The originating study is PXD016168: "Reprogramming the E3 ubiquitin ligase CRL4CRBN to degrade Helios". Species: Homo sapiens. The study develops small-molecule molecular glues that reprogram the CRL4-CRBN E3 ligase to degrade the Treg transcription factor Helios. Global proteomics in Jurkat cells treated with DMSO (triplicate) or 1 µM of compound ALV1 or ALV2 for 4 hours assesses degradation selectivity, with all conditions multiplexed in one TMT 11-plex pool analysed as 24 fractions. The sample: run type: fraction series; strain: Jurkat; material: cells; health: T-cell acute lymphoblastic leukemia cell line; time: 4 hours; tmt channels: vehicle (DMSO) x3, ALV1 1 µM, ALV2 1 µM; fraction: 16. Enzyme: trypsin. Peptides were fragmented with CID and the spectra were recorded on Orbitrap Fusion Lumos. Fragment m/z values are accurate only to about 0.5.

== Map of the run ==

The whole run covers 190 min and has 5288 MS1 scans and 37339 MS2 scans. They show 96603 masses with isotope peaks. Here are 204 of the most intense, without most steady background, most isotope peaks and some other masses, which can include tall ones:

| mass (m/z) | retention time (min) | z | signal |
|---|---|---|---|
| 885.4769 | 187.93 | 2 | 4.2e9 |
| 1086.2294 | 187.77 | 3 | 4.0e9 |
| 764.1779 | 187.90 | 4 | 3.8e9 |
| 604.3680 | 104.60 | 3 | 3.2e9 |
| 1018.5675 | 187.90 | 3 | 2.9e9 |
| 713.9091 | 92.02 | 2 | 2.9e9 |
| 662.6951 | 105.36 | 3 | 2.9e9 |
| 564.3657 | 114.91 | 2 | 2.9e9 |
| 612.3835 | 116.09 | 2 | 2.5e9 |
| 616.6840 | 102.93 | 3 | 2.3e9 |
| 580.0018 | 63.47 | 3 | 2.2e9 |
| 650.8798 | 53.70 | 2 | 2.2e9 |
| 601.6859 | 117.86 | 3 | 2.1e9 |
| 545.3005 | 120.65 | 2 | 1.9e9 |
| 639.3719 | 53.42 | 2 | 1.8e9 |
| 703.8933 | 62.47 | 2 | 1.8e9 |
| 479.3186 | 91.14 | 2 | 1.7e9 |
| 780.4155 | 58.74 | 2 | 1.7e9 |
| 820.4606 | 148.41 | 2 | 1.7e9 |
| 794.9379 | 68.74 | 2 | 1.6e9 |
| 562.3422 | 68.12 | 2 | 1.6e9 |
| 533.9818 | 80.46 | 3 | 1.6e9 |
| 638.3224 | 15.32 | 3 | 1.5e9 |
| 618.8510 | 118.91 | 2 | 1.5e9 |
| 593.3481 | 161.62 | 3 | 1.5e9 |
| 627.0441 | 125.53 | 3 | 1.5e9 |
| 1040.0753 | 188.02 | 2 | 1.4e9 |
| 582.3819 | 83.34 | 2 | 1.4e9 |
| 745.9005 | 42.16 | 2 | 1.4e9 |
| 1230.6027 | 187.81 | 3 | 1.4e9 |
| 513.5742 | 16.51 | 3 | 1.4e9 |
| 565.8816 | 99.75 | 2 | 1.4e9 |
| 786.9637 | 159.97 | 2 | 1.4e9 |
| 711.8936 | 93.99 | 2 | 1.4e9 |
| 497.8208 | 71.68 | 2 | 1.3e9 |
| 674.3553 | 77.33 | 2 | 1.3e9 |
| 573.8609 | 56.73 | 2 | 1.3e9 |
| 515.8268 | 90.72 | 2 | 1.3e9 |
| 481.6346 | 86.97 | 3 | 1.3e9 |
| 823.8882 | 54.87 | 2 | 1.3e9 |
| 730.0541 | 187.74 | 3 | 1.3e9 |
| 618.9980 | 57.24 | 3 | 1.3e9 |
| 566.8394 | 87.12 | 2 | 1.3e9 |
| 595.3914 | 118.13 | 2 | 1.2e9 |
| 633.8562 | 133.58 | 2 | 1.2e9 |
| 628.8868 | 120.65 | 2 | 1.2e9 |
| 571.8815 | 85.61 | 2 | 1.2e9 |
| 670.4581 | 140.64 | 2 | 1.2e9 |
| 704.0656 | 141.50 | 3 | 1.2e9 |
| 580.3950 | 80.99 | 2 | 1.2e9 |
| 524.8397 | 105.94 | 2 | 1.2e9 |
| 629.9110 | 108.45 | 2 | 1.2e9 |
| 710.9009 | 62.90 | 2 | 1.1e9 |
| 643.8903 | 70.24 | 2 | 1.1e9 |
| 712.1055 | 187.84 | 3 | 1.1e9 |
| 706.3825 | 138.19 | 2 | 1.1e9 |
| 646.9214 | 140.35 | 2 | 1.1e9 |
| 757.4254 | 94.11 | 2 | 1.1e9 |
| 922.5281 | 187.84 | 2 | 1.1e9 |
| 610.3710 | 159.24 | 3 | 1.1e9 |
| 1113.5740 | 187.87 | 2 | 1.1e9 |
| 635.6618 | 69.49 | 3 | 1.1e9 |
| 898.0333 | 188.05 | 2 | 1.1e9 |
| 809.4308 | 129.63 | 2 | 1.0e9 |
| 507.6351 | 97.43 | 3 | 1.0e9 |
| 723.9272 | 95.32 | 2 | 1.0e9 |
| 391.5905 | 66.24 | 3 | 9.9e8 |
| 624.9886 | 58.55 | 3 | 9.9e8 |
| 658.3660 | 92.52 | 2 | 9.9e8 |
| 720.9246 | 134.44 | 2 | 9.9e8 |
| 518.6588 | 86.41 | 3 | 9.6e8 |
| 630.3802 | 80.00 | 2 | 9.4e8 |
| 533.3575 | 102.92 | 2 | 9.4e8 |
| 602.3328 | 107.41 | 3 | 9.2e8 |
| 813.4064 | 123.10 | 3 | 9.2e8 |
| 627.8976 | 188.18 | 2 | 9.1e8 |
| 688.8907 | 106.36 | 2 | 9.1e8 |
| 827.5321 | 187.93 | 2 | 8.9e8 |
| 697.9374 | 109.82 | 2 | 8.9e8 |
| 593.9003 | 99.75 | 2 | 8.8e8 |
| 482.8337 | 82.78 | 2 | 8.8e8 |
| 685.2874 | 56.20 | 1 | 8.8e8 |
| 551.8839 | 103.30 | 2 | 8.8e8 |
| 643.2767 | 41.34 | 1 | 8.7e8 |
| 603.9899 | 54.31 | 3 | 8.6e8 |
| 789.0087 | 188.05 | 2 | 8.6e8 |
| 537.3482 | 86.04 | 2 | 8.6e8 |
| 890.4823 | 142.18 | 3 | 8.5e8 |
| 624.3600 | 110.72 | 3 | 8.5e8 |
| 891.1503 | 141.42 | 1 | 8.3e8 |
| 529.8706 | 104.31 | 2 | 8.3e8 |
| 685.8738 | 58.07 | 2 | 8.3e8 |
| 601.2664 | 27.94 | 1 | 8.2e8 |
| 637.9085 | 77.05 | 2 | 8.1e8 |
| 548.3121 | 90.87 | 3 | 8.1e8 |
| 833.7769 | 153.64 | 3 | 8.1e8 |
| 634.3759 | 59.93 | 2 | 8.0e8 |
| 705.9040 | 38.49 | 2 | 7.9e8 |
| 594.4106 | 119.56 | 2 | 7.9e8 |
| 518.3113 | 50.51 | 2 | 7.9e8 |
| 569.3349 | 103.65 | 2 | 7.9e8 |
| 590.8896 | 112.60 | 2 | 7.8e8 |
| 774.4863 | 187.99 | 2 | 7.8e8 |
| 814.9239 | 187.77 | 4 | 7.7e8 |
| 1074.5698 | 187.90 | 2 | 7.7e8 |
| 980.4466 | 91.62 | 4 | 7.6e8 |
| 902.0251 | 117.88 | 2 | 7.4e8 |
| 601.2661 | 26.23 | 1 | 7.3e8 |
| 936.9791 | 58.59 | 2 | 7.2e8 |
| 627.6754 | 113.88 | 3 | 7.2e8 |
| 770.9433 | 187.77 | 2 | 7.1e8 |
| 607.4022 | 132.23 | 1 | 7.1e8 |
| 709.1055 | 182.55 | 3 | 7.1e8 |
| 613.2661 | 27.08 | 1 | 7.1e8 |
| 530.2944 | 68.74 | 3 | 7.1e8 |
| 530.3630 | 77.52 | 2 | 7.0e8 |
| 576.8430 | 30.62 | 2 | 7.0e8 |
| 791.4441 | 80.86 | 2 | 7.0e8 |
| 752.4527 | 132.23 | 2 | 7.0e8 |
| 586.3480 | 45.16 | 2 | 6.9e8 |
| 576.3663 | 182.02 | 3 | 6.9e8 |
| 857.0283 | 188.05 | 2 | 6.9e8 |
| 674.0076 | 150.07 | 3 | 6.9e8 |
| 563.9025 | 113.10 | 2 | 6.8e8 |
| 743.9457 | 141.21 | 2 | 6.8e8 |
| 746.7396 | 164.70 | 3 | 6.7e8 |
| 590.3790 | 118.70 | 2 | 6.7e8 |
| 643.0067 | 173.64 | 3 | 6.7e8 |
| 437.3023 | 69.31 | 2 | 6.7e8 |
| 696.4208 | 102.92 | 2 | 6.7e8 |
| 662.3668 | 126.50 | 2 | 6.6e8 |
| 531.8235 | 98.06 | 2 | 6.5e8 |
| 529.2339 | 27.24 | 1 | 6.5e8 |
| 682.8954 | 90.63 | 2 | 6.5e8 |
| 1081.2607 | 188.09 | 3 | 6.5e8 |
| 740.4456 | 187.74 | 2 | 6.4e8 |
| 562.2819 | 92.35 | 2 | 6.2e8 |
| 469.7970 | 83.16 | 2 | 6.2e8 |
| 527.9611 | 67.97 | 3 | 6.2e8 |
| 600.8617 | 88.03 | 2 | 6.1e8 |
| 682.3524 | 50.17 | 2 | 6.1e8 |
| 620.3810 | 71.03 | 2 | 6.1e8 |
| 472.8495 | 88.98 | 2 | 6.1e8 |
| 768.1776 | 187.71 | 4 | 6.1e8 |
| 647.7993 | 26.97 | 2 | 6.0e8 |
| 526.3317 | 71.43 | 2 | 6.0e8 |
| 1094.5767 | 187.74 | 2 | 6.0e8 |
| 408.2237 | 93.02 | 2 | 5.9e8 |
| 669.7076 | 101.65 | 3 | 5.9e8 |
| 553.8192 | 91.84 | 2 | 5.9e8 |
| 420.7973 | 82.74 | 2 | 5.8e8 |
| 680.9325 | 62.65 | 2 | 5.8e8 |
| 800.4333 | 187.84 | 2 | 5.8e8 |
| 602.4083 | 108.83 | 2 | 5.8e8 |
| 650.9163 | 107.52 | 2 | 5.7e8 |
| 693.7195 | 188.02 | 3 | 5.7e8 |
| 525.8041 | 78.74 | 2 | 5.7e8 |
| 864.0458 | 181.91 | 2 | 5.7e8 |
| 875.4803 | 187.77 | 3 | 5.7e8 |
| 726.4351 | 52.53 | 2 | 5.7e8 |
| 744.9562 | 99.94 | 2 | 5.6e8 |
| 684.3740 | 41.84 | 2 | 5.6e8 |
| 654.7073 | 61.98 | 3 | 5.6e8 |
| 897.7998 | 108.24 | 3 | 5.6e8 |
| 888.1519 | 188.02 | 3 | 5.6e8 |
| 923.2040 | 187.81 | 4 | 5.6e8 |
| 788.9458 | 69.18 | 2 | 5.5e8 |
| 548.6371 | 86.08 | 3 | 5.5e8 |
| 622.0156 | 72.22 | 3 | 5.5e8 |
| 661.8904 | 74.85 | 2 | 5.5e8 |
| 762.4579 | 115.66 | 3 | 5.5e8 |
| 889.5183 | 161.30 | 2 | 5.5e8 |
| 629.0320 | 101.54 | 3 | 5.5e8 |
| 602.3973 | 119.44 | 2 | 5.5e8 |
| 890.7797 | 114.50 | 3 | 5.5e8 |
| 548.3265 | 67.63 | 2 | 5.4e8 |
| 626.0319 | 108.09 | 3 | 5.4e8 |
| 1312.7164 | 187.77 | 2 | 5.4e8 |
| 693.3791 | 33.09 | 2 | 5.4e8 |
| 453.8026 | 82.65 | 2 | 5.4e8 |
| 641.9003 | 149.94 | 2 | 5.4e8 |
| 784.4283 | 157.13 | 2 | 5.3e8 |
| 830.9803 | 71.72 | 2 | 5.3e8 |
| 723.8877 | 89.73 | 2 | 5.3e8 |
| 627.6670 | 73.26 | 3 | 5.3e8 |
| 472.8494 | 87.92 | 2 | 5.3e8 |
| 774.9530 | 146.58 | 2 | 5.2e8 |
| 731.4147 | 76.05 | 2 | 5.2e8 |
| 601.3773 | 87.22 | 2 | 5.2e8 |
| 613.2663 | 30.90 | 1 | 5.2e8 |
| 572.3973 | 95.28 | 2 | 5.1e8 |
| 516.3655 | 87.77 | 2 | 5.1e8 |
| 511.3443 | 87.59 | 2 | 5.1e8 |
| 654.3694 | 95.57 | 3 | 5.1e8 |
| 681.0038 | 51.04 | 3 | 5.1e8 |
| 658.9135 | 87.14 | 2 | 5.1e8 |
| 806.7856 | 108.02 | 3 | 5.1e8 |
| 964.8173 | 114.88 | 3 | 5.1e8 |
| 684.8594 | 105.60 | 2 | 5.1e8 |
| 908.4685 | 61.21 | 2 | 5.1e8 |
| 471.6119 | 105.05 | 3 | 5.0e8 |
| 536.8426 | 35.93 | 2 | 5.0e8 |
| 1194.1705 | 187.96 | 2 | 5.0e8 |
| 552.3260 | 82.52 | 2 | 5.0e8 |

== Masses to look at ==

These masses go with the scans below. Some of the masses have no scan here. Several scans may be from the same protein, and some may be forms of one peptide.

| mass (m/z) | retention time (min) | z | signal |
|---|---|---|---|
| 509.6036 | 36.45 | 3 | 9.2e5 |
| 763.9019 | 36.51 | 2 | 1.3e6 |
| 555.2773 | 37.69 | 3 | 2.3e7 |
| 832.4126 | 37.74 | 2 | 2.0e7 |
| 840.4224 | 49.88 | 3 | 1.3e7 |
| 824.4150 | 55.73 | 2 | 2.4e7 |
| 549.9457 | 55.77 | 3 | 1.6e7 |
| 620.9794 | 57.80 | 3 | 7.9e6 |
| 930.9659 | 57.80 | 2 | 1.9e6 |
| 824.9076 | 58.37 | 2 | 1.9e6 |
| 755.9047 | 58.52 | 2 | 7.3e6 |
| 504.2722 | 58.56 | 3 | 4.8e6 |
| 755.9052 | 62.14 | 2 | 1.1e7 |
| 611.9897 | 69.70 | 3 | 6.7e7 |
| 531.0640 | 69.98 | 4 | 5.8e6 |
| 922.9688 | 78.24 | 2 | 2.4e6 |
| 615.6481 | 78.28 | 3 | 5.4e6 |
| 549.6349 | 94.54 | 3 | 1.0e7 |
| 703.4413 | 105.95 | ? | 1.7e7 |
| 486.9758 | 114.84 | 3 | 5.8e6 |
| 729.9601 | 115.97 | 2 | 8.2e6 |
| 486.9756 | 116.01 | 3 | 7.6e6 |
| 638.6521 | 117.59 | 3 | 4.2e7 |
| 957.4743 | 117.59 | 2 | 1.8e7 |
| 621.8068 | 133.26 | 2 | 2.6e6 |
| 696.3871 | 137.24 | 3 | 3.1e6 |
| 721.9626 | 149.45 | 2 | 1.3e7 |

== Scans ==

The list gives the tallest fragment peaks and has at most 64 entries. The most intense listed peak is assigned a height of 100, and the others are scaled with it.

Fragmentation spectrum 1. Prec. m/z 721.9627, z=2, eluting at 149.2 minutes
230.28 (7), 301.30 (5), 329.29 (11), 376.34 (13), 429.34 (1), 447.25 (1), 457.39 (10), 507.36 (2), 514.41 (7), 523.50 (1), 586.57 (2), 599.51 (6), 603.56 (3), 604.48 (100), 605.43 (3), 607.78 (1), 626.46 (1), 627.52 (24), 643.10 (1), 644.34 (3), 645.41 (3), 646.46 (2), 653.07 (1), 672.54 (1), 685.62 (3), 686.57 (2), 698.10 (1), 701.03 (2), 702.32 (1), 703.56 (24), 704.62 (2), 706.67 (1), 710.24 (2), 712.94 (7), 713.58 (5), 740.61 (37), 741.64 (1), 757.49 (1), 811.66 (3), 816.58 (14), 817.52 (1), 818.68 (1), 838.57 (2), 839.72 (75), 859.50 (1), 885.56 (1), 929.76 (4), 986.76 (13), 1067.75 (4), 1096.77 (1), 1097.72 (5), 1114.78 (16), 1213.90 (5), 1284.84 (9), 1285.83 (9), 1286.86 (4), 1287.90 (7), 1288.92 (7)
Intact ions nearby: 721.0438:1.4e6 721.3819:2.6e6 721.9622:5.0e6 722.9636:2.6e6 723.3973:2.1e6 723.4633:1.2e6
Proposed sequence: (+229.16)-VQGLLVPMK(+229.16)
Assignment confidence: very strong
Not ruled out: none
Protein: Nuclear pore complex protein Nup214 (NUP214, P35658)
Assignments: 301.30 is a1, 329.29 is b1, 376.34 is y1, 457.39 is b2, 507.36 is y2, 514.41 is b3, 599.51 is a4, 604.48 is y3, 605.43 is y3 isotope, 627.52 is b4, 685.62 is y4-H2O, 703.56 is y4, 704.62 is y4 isotope, 740.61 is b5, 741.64 is b5 isotope, 811.66 is a6, 816.58 is y5, 817.52 is y5 isotope, 839.72 is b6, 929.76 is y6, 986.76 is y7, 1067.75 is b8, 1097.72 is y8-NH3, 1114.78 is y8

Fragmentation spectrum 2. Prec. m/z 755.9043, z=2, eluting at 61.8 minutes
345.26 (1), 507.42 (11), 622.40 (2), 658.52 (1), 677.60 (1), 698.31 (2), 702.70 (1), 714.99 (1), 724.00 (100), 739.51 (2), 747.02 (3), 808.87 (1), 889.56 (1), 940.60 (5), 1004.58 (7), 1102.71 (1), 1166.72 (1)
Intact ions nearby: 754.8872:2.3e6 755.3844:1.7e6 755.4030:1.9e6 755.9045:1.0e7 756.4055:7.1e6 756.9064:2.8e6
Proposed sequence: (+229.16)-DAGGM(+15.99)VIDMK(+229.16)
Assignment confidence: strong
Not ruled out: none
Protein: Nuclear pore complex protein Nup214 (NUP214, P35658)
Assignments: 345.26 is b1, 507.42 is y2, 622.40 is y3, 747.02 is precursor-H2O 2+, 889.56 is b7, 1004.58 is b8

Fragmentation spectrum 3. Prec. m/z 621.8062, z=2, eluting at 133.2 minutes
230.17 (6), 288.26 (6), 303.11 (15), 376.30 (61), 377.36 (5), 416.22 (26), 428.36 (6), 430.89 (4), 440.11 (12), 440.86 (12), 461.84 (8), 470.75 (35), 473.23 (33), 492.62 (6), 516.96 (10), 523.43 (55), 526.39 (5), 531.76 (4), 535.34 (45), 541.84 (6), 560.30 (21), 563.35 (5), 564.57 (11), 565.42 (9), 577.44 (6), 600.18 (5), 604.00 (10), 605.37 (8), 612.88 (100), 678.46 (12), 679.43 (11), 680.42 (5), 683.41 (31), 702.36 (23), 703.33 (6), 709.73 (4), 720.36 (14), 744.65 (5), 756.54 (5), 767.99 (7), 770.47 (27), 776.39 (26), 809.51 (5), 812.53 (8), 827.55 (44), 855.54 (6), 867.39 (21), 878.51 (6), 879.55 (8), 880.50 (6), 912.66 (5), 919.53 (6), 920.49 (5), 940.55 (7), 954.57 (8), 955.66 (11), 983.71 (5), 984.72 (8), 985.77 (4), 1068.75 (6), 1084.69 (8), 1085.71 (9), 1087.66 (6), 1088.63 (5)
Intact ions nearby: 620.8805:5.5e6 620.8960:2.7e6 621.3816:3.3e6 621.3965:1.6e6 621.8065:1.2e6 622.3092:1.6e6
Proposed sequence: (+42.01)-MELGSC(+57.02)FK(+229.16)
Assignment confidence: very strong
Not ruled out: none
Protein: Zinc finger SWIM domain-containing protein 3 (ZSWIM3, Q96MP5)
Assignments: 303.11 is b2, 376.30 is y1, 377.36 is y1 isotope, 416.22 is b3, 461.84 is y6-H2O 2+, 470.75 is y6 2+, 473.23 is b4, 523.43 is y2, 535.34 is y7 2+, 560.30 is b5, 612.88 is precursor-H2O 2+, 683.41 is y3, 702.36 is b6-H2O, 703.33 is b6-H2O isotope, 720.36 is b6, 770.47 is y4, 809.51 is y5-H2O, 827.55 is y5, 867.39 is b7, 940.55 is y6

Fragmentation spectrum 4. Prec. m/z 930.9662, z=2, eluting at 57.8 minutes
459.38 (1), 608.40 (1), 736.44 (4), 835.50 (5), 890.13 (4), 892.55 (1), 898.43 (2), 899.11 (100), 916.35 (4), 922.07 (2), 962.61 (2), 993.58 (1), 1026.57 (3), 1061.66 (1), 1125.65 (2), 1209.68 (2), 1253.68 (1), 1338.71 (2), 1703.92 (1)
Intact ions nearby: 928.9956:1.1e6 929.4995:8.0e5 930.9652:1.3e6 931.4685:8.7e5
Proposed sequence: (+229.16)-AC(+57.02)FQVGTSEEM(+15.99)K(+229.16)
Assignment confidence: strong
Not ruled out: none
Protein: Nuclear pore complex protein Nup214 (NUP214, P35658)
Assignments: 608.40 is b3, 736.44 is b4, 835.50 is b5, 892.55 is b6, 993.58 is b7, 1026.57 is y7, 1125.65 is y8, 1209.68 is b9, 1253.68 is y9, 1338.71 is b10

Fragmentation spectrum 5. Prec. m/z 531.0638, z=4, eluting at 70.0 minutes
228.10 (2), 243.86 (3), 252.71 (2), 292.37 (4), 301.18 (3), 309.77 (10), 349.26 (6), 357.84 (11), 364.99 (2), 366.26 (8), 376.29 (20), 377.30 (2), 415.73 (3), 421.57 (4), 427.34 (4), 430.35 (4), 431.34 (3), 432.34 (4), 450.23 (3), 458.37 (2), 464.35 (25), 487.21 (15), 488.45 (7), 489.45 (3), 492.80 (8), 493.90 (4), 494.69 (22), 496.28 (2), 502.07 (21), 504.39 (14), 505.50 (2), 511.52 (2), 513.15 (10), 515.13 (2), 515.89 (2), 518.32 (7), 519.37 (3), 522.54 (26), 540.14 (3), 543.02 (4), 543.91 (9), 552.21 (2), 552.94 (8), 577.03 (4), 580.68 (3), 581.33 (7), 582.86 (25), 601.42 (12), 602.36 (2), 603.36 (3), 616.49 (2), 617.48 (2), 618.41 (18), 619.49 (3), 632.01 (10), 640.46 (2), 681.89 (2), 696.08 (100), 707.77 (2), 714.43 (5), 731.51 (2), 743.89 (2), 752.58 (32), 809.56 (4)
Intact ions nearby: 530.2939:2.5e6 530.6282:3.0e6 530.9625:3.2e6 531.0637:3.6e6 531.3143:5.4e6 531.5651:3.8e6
Proposed sequence: (+229.16)-HFIHVLQTGQINQK(+229.16)
Assignment confidence: very strong
Not ruled out: none
Protein: Small subunit processome component 20 homolog (UTP20, O75691)
Assignments: 309.77 is y3 2+, 366.26 is y4 2+, 376.29 is y1, 377.30 is y1 isotope, 464.35 is b10 3+, 502.07 is b11 3+, 504.39 is y2, 505.50 is y2 isotope, 543.91 is b7-H2O 2+, 552.94 is b7 2+, 582.86 is b13 3+, 601.42 is y3-NH3, 602.36 is y3-NH3 isotope, 603.36 is b8 2+, 618.41 is y3, 619.49 is y3 isotope, 632.01 is b9 2+, 696.08 is b10 2+, 752.58 is b11 2+, 809.56 is b12 2+

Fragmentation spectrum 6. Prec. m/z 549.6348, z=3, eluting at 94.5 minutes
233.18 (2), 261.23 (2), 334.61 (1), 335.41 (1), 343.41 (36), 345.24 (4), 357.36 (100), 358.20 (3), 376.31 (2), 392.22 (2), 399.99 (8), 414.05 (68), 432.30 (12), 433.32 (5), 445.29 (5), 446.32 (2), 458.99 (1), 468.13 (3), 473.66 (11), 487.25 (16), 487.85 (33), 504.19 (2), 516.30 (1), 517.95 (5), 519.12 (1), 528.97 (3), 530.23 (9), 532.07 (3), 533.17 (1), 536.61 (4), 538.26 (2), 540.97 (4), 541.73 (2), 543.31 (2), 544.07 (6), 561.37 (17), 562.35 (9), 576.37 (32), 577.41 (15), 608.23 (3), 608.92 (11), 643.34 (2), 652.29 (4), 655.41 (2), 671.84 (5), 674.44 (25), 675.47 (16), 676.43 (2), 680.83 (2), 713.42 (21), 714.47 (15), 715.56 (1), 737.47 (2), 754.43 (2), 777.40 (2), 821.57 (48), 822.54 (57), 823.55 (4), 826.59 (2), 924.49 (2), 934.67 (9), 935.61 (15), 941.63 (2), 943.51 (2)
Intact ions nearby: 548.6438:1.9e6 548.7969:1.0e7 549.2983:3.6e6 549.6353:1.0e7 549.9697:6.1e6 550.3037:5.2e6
Proposed sequence: (+229.16)-TNMHIFIESGLR
Assignment confidence: very strong
Not ruled out: none
Protein: Small subunit processome component 20 homolog (UTP20, O75691)
Assignments: 345.24 is y3, 357.36 is b4 2+, 414.05 is b5 2+, 432.30 is y4, 433.32 is y4 isotope, 445.29 is b2, 446.32 is b2 isotope, 487.25 is b6 2+, 536.61 is y9 2+, 561.37 is y5, 576.37 is b3, 577.41 is b3 isotope, 674.44 is y6, 713.42 is b4, 821.57 is y7, 934.67 is y8

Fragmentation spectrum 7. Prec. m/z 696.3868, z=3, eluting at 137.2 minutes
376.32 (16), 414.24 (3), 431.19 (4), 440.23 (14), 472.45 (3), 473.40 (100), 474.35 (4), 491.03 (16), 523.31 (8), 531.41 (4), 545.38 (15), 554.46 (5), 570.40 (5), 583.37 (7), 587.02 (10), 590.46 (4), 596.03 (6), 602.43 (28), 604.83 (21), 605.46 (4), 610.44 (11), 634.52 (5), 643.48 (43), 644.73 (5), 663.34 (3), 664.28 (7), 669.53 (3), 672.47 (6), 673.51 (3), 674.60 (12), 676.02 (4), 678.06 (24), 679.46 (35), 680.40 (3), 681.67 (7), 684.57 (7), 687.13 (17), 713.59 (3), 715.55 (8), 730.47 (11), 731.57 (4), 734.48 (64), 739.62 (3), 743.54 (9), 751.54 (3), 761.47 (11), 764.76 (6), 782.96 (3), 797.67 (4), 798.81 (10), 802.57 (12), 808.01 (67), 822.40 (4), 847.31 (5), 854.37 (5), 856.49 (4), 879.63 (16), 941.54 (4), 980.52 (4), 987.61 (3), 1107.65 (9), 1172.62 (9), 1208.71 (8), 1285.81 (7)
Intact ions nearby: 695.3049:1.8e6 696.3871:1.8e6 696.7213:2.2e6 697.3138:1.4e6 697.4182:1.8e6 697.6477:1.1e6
Proposed sequence: (+229.16)-ALMESPEGQLSLEPK(+229.16)
Assignment confidence: very strong
Not ruled out: none
Protein: Mitochondrial nucleoid-associated protein 1 (MTNAP1, Q9BSJ5)
Assignments: 376.32 is y1, 473.40 is y2, 474.35 is y2 isotope, 545.38 is b3, 587.02 is b9 2+, 602.43 is y3, 643.48 is b10 2+, 678.06 is b11-H2O 2+, 687.13 is b11 2+, 715.55 is y4, 734.48 is b12-H2O 2+, 743.54 is b12 2+ or b5-H2O, 761.47 is b5, 802.57 is y5, 808.01 is b13 2+, 856.49 is b14 2+, 987.61 is b7, 1172.62 is b9, 1285.81 is b10

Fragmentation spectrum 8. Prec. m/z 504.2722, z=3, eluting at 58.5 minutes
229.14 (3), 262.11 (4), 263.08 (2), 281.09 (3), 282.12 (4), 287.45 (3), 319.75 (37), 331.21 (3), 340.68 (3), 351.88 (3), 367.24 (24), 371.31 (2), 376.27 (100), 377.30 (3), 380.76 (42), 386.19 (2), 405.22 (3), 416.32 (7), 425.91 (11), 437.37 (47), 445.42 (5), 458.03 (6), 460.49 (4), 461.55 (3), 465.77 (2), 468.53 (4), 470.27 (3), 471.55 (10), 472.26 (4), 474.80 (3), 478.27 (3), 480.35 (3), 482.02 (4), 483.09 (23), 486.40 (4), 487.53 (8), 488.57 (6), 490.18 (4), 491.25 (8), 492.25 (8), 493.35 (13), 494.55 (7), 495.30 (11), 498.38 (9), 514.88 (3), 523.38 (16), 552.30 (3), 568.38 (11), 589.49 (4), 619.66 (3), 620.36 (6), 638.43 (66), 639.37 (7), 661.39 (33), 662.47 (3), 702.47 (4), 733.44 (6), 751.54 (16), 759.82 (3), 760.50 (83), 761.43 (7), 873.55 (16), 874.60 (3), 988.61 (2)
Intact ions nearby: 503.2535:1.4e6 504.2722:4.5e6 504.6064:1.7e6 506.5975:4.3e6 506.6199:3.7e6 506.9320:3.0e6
Proposed sequence: (+229.16)-DAGGMVIDM(+15.99)K(+229.16)
Assignment confidence: very strong
Not ruled out: none
Protein: Nuclear pore complex protein Nup214 (NUP214, P35658)
Assignments: 319.75 is y3 2+, 331.21 is b5 2+, 376.27 is y1, 377.30 is y1 isotope, 380.76 is b6 2+, 416.32 is b2, 425.91 is y5 2+, 437.37 is b7 2+, 445.42 is a3, 498.38 is precursor-H2O 3+, 523.38 is y2, 568.38 is b9 2+, 620.36 is y3-H2O, 638.43 is y3, 639.37 is y3 isotope, 661.39 is b5, 662.47 is b5 isotope, 733.44 is y4-H2O, 751.54 is y4, 760.50 is b6, 761.43 is b6 isotope, 873.55 is b7, 874.60 is b7 isotope, 988.61 is b8

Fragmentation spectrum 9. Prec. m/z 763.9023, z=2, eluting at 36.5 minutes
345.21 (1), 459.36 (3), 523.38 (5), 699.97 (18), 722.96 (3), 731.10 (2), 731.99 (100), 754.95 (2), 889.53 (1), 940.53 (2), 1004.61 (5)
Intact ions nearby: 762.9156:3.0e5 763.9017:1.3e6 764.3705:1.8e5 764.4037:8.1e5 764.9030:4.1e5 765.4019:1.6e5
Against scan 8, the neutral mass is about 16.00 Da heavier. The peaks in common include scan 8's y2. Shifted by that mass: that scan's b7 to 889.53, b8 to 1004.61.
Proposed sequence: (+229.16)-DAGGM(+15.99)VIDM(+15.99)K(+229.16)
Assignment confidence: strong
Not ruled out: none
Protein: Nuclear pore complex protein Nup214 (NUP214, P35658)
Assignments: 345.21 is b1, 523.38 is y2, 754.95 is precursor-H2O 2+, 889.53 is b7, 1004.61 is b8

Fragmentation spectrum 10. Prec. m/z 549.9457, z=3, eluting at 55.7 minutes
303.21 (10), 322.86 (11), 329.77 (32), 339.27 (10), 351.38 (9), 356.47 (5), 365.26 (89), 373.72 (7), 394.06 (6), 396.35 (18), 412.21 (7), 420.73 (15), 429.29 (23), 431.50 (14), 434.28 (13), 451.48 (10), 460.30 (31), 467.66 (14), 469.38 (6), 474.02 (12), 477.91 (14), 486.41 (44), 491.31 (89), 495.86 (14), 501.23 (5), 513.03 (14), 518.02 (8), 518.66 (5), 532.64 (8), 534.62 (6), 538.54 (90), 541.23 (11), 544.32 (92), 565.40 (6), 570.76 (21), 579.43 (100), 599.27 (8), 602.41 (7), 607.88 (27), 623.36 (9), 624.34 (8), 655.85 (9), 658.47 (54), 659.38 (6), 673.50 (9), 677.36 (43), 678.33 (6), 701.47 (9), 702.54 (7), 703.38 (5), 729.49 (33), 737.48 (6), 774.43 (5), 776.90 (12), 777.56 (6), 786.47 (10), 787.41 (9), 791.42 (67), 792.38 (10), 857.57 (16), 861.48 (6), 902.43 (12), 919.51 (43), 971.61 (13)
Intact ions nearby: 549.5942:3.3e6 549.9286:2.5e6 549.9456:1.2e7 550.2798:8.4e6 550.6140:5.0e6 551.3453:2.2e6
Proposed sequence: (+229.16)-LSNNAQNWGMQR
Assignment confidence: very strong
Not ruled out: none
Protein: Bifunctional 3'-phosphoadenosine 5'-phosphosulfate synthase 1 (PAPSS1, O43252)
Assignments: 303.21 is y2, 339.27 is y5 2+, 396.35 is y6 2+, 429.29 is b6 2+, 434.28 is y3, 460.30 is y7 2+, 486.41 is b7 2+, 491.31 is y4, 495.86 is y8 2+, 579.43 is b8 2+, 607.88 is b9 2+, 658.47 is b4, 673.50 is b10 2+, 677.36 is y5, 678.33 is y5 isotope, 701.47 is a5, 729.49 is b5, 737.48 is b11 2+, 774.43 is y6-NH3, 791.42 is y6, 792.38 is y6 isotope, 857.57 is b6, 902.43 is y7-NH3, 919.51 is y7, 971.61 is b7

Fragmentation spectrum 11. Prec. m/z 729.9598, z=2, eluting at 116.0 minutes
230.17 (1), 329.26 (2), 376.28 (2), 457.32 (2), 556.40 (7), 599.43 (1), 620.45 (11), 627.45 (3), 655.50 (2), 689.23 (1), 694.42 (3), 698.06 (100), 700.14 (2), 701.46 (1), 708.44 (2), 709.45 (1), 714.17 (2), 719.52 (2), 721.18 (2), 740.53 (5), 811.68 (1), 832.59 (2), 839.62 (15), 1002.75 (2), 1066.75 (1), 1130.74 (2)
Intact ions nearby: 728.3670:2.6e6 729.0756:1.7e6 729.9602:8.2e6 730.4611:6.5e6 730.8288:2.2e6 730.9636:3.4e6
Relative to scan 1, this peptide measures about 15.99 Da heavier. Recurring here: that scan's b1, b2, b4, b5 and b6. Shifted by that mass: that scan's y3 to 620.45, y4 to 719.52, y5 to 832.59, y8 to 1130.74.
Proposed sequence: (+229.16)-VQGLLVPM(+15.99)K(+229.16)
Assignment confidence: very strong
Not ruled out: none
Protein: Nuclear pore complex protein Nup214 (NUP214, P35658)
Assignments: 329.26 is b1, 457.32 is b2, 620.45 is y3, 627.45 is b4, 719.52 is y4, 721.18 is precursor-H2O 2+, 740.53 is b5, 832.59 is y5, 839.62 is b6, 1130.74 is y8

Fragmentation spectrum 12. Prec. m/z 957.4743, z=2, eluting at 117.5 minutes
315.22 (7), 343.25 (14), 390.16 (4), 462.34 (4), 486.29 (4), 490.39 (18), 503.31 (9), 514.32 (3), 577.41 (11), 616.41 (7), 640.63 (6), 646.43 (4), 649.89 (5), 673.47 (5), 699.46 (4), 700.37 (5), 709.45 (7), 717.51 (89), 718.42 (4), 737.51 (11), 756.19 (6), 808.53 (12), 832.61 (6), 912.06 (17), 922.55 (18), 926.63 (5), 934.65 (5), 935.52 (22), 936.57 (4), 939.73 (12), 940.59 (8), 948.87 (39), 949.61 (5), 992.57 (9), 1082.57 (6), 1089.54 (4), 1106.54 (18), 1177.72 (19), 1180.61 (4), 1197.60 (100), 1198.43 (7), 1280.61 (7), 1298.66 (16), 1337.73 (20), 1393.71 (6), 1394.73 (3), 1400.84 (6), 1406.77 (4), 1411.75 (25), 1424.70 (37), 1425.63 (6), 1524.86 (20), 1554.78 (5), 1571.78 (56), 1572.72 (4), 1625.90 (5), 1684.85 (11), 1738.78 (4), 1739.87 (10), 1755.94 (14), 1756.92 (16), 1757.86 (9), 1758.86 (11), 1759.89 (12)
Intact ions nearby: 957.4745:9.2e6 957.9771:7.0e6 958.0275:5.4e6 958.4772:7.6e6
Proposed sequence: (+229.16)-LFSC(+57.02)ANC(+57.02)DTILTNR
Assignment confidence: very strong
Not ruled out: none
Protein: Protein yippee-like 5 (YPEL5, P62699)
Assignments: 315.22 is a1, 343.25 is b1, 390.16 is y3, 462.34 is a2, 486.29 is y4-NH3, 490.39 is b2, 503.31 is y4, 577.41 is b3, 616.41 is y5, 699.46 is y6-H2O, 709.45 is a4, 717.51 is y6, 718.42 is y6 isotope, 737.51 is b4, 808.53 is b5, 832.61 is y7, 922.55 is b6, 948.87 is precursor-H2O 2+, 992.57 is y8, 1082.57 is b7, 1089.54 is y9-NH3, 1106.54 is y9, 1177.72 is y10, 1180.61 is b8-NH3, 1197.60 is b8, 1198.43 is b8 isotope, 1280.61 is b9-H2O, 1298.66 is b9, 1337.73 is y11, 1393.71 is b10-H2O, 1406.77 is y12-H2O, 1411.75 is b10, 1424.70 is y12, 1425.63 is y12 isotope, 1524.86 is b11, 1554.78 is y13-NH3, 1571.78 is y13, 1572.72 is y13 isotope, 1625.90 is b12, 1739.87 is b13

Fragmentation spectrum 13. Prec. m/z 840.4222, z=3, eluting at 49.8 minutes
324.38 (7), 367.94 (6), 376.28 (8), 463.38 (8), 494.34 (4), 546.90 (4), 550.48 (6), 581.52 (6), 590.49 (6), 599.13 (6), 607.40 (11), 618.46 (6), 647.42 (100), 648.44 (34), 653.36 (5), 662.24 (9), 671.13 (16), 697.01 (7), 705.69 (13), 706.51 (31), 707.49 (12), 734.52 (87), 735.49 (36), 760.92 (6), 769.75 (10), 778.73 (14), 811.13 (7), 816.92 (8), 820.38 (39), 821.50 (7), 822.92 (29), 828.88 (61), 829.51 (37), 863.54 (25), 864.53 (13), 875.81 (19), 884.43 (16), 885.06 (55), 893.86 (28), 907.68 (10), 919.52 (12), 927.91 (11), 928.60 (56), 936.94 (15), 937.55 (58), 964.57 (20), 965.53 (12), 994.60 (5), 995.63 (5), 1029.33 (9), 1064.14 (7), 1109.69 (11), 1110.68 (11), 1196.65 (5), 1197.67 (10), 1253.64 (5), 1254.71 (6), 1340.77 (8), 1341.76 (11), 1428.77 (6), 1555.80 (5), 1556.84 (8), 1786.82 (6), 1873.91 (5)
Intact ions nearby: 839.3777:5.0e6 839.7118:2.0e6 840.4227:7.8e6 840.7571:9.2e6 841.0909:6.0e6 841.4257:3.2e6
Proposed sequence: (+229.16)-TYLVNSSDSGSSQTESPSSK(+229.16)
Assignment confidence: very strong
Not ruled out: none
Protein: KATNB1-like protein 1 (KATNBL1, Q9H079)
Assignments: 324.38 is y4 2+, 367.94 is y5 2+, 376.28 is y1, 463.38 is y2, 494.34 is b2, 546.90 is y8 2+, 550.48 is y3, 607.40 is b3, 618.46 is b10-H2O 2+, 647.42 is y4, 648.44 is y4 isotope, 653.36 is y11-H2O 2+, 662.24 is y11 2+ or b11-H2O 2+, 671.13 is b11 2+, 697.01 is y12-H2O 2+, 705.69 is b12-H2O 2+ or y12 2+, 706.51 is b4, 707.49 is b4 isotope, 734.52 is y5, 735.49 is y5 isotope, 778.73 is b13 2+, 820.38 is b14-H2O 2+ or b5, 828.88 is b14 2+, 863.54 is y6, 864.53 is y6 isotope, 884.43 is b15-H2O 2+, 893.86 is b15 2+, 907.68 is y16 2+ or b6, 927.91 is b16-H2O 2+, 936.94 is b16 2+, 964.57 is y7, 965.53 is y7 isotope, 994.60 is b7, 1029.33 is b18 2+, 1109.69 is b8, 1196.65 is b9, 1253.64 is b10, 1340.77 is b11, 1555.80 is b13

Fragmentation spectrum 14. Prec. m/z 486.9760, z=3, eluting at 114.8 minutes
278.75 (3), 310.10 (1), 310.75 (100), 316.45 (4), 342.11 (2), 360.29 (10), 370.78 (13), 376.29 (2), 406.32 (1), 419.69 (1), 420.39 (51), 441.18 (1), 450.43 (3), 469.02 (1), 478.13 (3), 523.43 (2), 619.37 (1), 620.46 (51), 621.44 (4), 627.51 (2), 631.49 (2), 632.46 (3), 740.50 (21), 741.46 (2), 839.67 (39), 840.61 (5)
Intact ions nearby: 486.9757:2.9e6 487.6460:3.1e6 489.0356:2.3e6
Same neutral mass as scan 11, in a different charge state. Shared peaks include that scan's b4, b5, b6 and y3.
Proposed sequence: (+229.16)-VQGLLVPM(+15.99)K(+229.16)
Assignment confidence: very strong
Not ruled out: none
Protein: Nuclear pore complex protein Nup214 (NUP214, P35658)
Assignments: 310.75 is y3 2+, 360.29 is y4 2+, 370.78 is b5 2+, 376.29 is y1, 420.39 is b6 2+, 523.43 is y2, 620.46 is y3, 621.44 is y3 isotope, 627.51 is b4, 740.50 is b5, 741.46 is b5 isotope, 839.67 is b6, 840.61 is b6 isotope

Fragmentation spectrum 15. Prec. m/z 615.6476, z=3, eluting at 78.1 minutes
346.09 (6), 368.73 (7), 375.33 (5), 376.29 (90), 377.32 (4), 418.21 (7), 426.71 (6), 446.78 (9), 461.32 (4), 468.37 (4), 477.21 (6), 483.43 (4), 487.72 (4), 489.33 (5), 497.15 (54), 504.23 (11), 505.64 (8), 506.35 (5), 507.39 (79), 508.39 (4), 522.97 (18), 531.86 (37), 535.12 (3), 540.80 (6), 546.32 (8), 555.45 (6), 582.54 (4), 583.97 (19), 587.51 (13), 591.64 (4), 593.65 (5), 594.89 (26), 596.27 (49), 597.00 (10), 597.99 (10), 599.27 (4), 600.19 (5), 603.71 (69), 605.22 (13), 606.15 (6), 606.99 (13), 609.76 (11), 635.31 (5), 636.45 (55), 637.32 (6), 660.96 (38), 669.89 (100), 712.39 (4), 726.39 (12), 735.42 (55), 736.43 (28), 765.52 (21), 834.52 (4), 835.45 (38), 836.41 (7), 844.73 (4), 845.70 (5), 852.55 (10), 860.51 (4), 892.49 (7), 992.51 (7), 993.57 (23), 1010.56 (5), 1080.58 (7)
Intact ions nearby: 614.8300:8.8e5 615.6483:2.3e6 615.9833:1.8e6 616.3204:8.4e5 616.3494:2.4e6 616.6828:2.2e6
Relative to scan 4, this peptide measures about 16.00 Da lighter. Shared peaks include that scan's b5, b6 and b7. Moved by the same mass: scan 4's y7 to 1010.56.
Proposed sequence: (+229.16)-AC(+57.02)FQVGTSEEMK(+229.16)
Assignment confidence: very strong
Not ruled out: none
Protein: Nuclear pore complex protein Nup214 (NUP214, P35658)
Assignments: 376.29 is y1, 377.32 is y1 isotope, 446.78 is b6 2+, 461.32 is b2, 477.21 is y6 2+, 489.33 is y2-H2O, 505.64 is y7 2+, 507.39 is y2, 508.39 is y2 isotope, 531.86 is b8-H2O 2+, 540.80 is b8 2+, 555.45 is y8 2+, 596.27 is b9-H2O 2+, 605.22 is b9 2+, 609.76 is precursor-H2O 3+, 636.45 is y3, 637.32 is y3 isotope, 660.96 is b10-H2O 2+, 669.89 is b10 2+, 726.39 is b11-H2O 2+, 735.42 is b11 2+, 765.52 is y4, 834.52 is y5-H2O, 835.45 is b5, 836.41 is b5 isotope, 852.55 is y5, 892.49 is b6, 992.51 is y7-H2O, 993.57 is b7, 1010.56 is y7, 1080.58 is b8

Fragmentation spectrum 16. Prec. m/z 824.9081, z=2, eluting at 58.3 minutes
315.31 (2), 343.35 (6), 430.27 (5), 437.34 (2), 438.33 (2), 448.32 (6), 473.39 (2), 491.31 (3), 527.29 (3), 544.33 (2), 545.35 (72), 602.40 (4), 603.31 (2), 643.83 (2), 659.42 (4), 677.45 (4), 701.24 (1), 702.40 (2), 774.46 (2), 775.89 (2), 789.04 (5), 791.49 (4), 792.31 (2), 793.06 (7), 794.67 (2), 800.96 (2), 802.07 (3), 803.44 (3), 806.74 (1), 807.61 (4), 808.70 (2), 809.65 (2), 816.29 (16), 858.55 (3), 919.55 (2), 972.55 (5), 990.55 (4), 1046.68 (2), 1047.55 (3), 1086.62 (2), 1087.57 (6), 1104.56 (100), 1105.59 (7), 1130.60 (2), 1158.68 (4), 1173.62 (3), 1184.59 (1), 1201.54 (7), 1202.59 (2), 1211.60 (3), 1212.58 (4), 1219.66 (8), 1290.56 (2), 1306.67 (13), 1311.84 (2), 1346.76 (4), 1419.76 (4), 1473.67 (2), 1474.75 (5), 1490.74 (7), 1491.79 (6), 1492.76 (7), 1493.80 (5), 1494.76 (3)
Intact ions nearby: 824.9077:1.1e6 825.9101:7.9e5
Against scan 10, this peptide measures about 0.99 Da heavier. The peaks in common include that scan's y4, y5 and y6.
Proposed sequence: (+229.16)-LSN(+0.98)NAQNWGMQR
Assignment confidence: strong
Not ruled out: (+229.16)-LSNN(+0.98)AQNWGMQR, very weak
Protein: Bifunctional 3'-phosphoadenosine 5'-phosphosulfate synthase 1 (PAPSS1, O43252)
Assignments for the first candidate: 315.31 is a1, 343.35 is b1, 430.27 is b2, 473.39 is y4-H2O, 491.31 is y4, 527.29 is b3-H2O, 545.35 is b3, 677.45 is y5, 791.49 is y6, 816.29 is precursor-H2O 2+, 858.55 is b6, 972.55 is b7, 990.55 is y8, 1086.62 is y9-H2O, 1087.57 is y9-NH3, 1104.56 is y9, 1105.59 is y9 isotope, 1158.68 is b8, 1219.66 is y10, 1306.67 is y11, 1346.76 is b10, 1474.75 is b11

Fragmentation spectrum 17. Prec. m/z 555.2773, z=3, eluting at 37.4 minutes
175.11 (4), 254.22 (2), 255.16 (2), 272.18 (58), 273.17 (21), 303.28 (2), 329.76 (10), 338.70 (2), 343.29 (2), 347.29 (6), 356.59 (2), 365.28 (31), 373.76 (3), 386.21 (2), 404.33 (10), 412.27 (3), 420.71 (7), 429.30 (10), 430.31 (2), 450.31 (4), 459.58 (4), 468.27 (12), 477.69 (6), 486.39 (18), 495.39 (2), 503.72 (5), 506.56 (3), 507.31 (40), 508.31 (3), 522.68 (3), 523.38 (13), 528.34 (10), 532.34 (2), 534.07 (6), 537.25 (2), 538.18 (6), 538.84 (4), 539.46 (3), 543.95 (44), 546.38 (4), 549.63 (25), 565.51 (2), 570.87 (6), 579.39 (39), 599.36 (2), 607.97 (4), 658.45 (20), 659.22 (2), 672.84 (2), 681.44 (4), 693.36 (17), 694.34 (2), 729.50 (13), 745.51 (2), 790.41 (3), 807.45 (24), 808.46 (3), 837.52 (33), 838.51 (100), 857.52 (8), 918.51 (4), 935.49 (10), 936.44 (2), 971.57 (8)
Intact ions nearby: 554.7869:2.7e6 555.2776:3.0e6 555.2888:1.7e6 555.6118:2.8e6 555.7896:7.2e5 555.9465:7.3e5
Compared with scan 10, the neutral mass is about 15.99 Da heavier. The peaks in common include scan 10's b5, b6, b6 2+, b7, b7 2+, b8 2+, b9 2+ and y2. Moved by the same mass, divided by the ion's charge: scan 10's b10 2+ to 681.44, y3 to 450.31, y4 to 507.31, y5 to 693.36, y5 2+ to 347.29.
Proposed sequence: (+229.16)-LSNNAQNWGM(+15.99)QR
Assignment confidence: very strong
Not ruled out: none
Protein: Bifunctional 3'-phosphoadenosine 5'-phosphosulfate synthase 1 (PAPSS1, O43252)
Assignments: 175.11 is y1, 254.22 is y4 2+, 303.28 is y2, 329.76 is b4 2+, 343.29 is b1, 347.29 is y5 2+, 365.28 is b5 2+, 404.33 is y6 2+, 412.27 is b2-H2O, 429.30 is b6 2+, 450.31 is y3, 468.27 is y7 2+, 486.39 is b7 2+, 503.72 is y8 2+, 507.31 is y4, 508.31 is y4 isotope, 549.63 is precursor-H2O 3+, 579.39 is b8 2+, 607.97 is b9 2+, 658.45 is b4, 681.44 is b10 2+, 693.36 is y5, 694.34 is y5 isotope, 729.50 is b5, 790.41 is y6-NH3, 807.45 is y6, 808.46 is y6 isotope, 857.52 is b6, 935.49 is y7, 936.44 is y7 isotope, 971.57 is b7

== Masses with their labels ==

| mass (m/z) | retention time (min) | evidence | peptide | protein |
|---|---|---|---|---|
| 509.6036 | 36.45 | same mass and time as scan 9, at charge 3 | (+229.16)-DAGGM(+15.99)VIDM(+15.99)K(+229.16) | NUP214 |
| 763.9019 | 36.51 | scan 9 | (+229.16)-DAGGM(+15.99)VIDM(+15.99)K(+229.16) | NUP214 |
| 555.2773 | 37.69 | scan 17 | (+229.16)-LSNNAQNWGM(+15.99)QR | PAPSS1 |
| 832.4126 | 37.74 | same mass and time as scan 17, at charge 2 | (+229.16)-LSNNAQNWGM(+15.99)QR | PAPSS1 |
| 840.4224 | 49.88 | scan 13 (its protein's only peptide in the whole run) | (+229.16)-TYLVNSSDSGSSQTESPSSK(+229.16) | KATNBL1 (rests on one peptide) |
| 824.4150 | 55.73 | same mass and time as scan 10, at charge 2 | (+229.16)-LSNNAQNWGMQR | PAPSS1 |
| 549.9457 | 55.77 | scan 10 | (+229.16)-LSNNAQNWGMQR | PAPSS1 |
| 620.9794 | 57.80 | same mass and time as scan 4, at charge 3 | (+229.16)-AC(+57.02)FQVGTSEEM(+15.99)K(+229.16) | NUP214 |
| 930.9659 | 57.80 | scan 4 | (+229.16)-AC(+57.02)FQVGTSEEM(+15.99)K(+229.16) | NUP214 |
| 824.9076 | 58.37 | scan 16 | (+229.16)-LSN(+0.98)NAQNWGMQR (site uncertain) | PAPSS1 |
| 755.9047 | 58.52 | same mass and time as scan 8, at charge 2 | (+229.16)-DAGGMVIDM(+15.99)K(+229.16) | NUP214 |
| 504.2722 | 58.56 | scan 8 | (+229.16)-DAGGMVIDM(+15.99)K(+229.16) | NUP214 |
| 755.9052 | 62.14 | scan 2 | (+229.16)-DAGGM(+15.99)VIDMK(+229.16) | NUP214 |
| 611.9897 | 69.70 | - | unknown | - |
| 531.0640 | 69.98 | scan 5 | (+229.16)-HFIHVLQTGQINQK(+229.16) | UTP20 |
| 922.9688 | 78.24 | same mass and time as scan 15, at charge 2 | (+229.16)-AC(+57.02)FQVGTSEEMK(+229.16) | NUP214 |
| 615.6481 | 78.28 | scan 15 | (+229.16)-AC(+57.02)FQVGTSEEMK(+229.16) | NUP214 |
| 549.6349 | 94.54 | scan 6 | (+229.16)-TNMHIFIESGLR | UTP20 |
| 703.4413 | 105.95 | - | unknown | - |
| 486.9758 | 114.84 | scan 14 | (+229.16)-VQGLLVPM(+15.99)K(+229.16) | NUP214 |
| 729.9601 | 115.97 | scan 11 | (+229.16)-VQGLLVPM(+15.99)K(+229.16) | NUP214 |
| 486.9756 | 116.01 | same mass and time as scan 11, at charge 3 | (+229.16)-VQGLLVPM(+15.99)K(+229.16) | NUP214 |
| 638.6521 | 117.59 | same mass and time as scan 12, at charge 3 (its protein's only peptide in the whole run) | (+229.16)-LFSC(+57.02)ANC(+57.02)DTILTNR | YPEL5 (rests on one peptide) |
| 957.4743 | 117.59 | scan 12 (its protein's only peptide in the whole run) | (+229.16)-LFSC(+57.02)ANC(+57.02)DTILTNR | YPEL5 (rests on one peptide) |
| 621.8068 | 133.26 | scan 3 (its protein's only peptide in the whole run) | (+42.01)-MELGSC(+57.02)FK(+229.16) | ZSWIM3 (rests on one peptide) |
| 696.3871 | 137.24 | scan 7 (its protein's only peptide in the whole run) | (+229.16)-ALMESPEGQLSLEPK(+229.16) | MTNAP1 (rests on one peptide) |
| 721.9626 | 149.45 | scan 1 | (+229.16)-VQGLLVPMK(+229.16) | NUP214 |

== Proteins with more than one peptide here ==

- Scans 1, 2, 4, 8, 9, 11, 14 and 15: 3 peptides of Nuclear pore complex protein Nup214 (NUP214, P35658). These scans cover residues 84-92, 147-156 and 727-738 of its 2090 residues.
- Scans 5 and 6: 2 peptides of Small subunit processome component 20 homolog (UTP20, O75691). These scans cover residues 1658-1671 and 2078-2089 of its 2785 residues.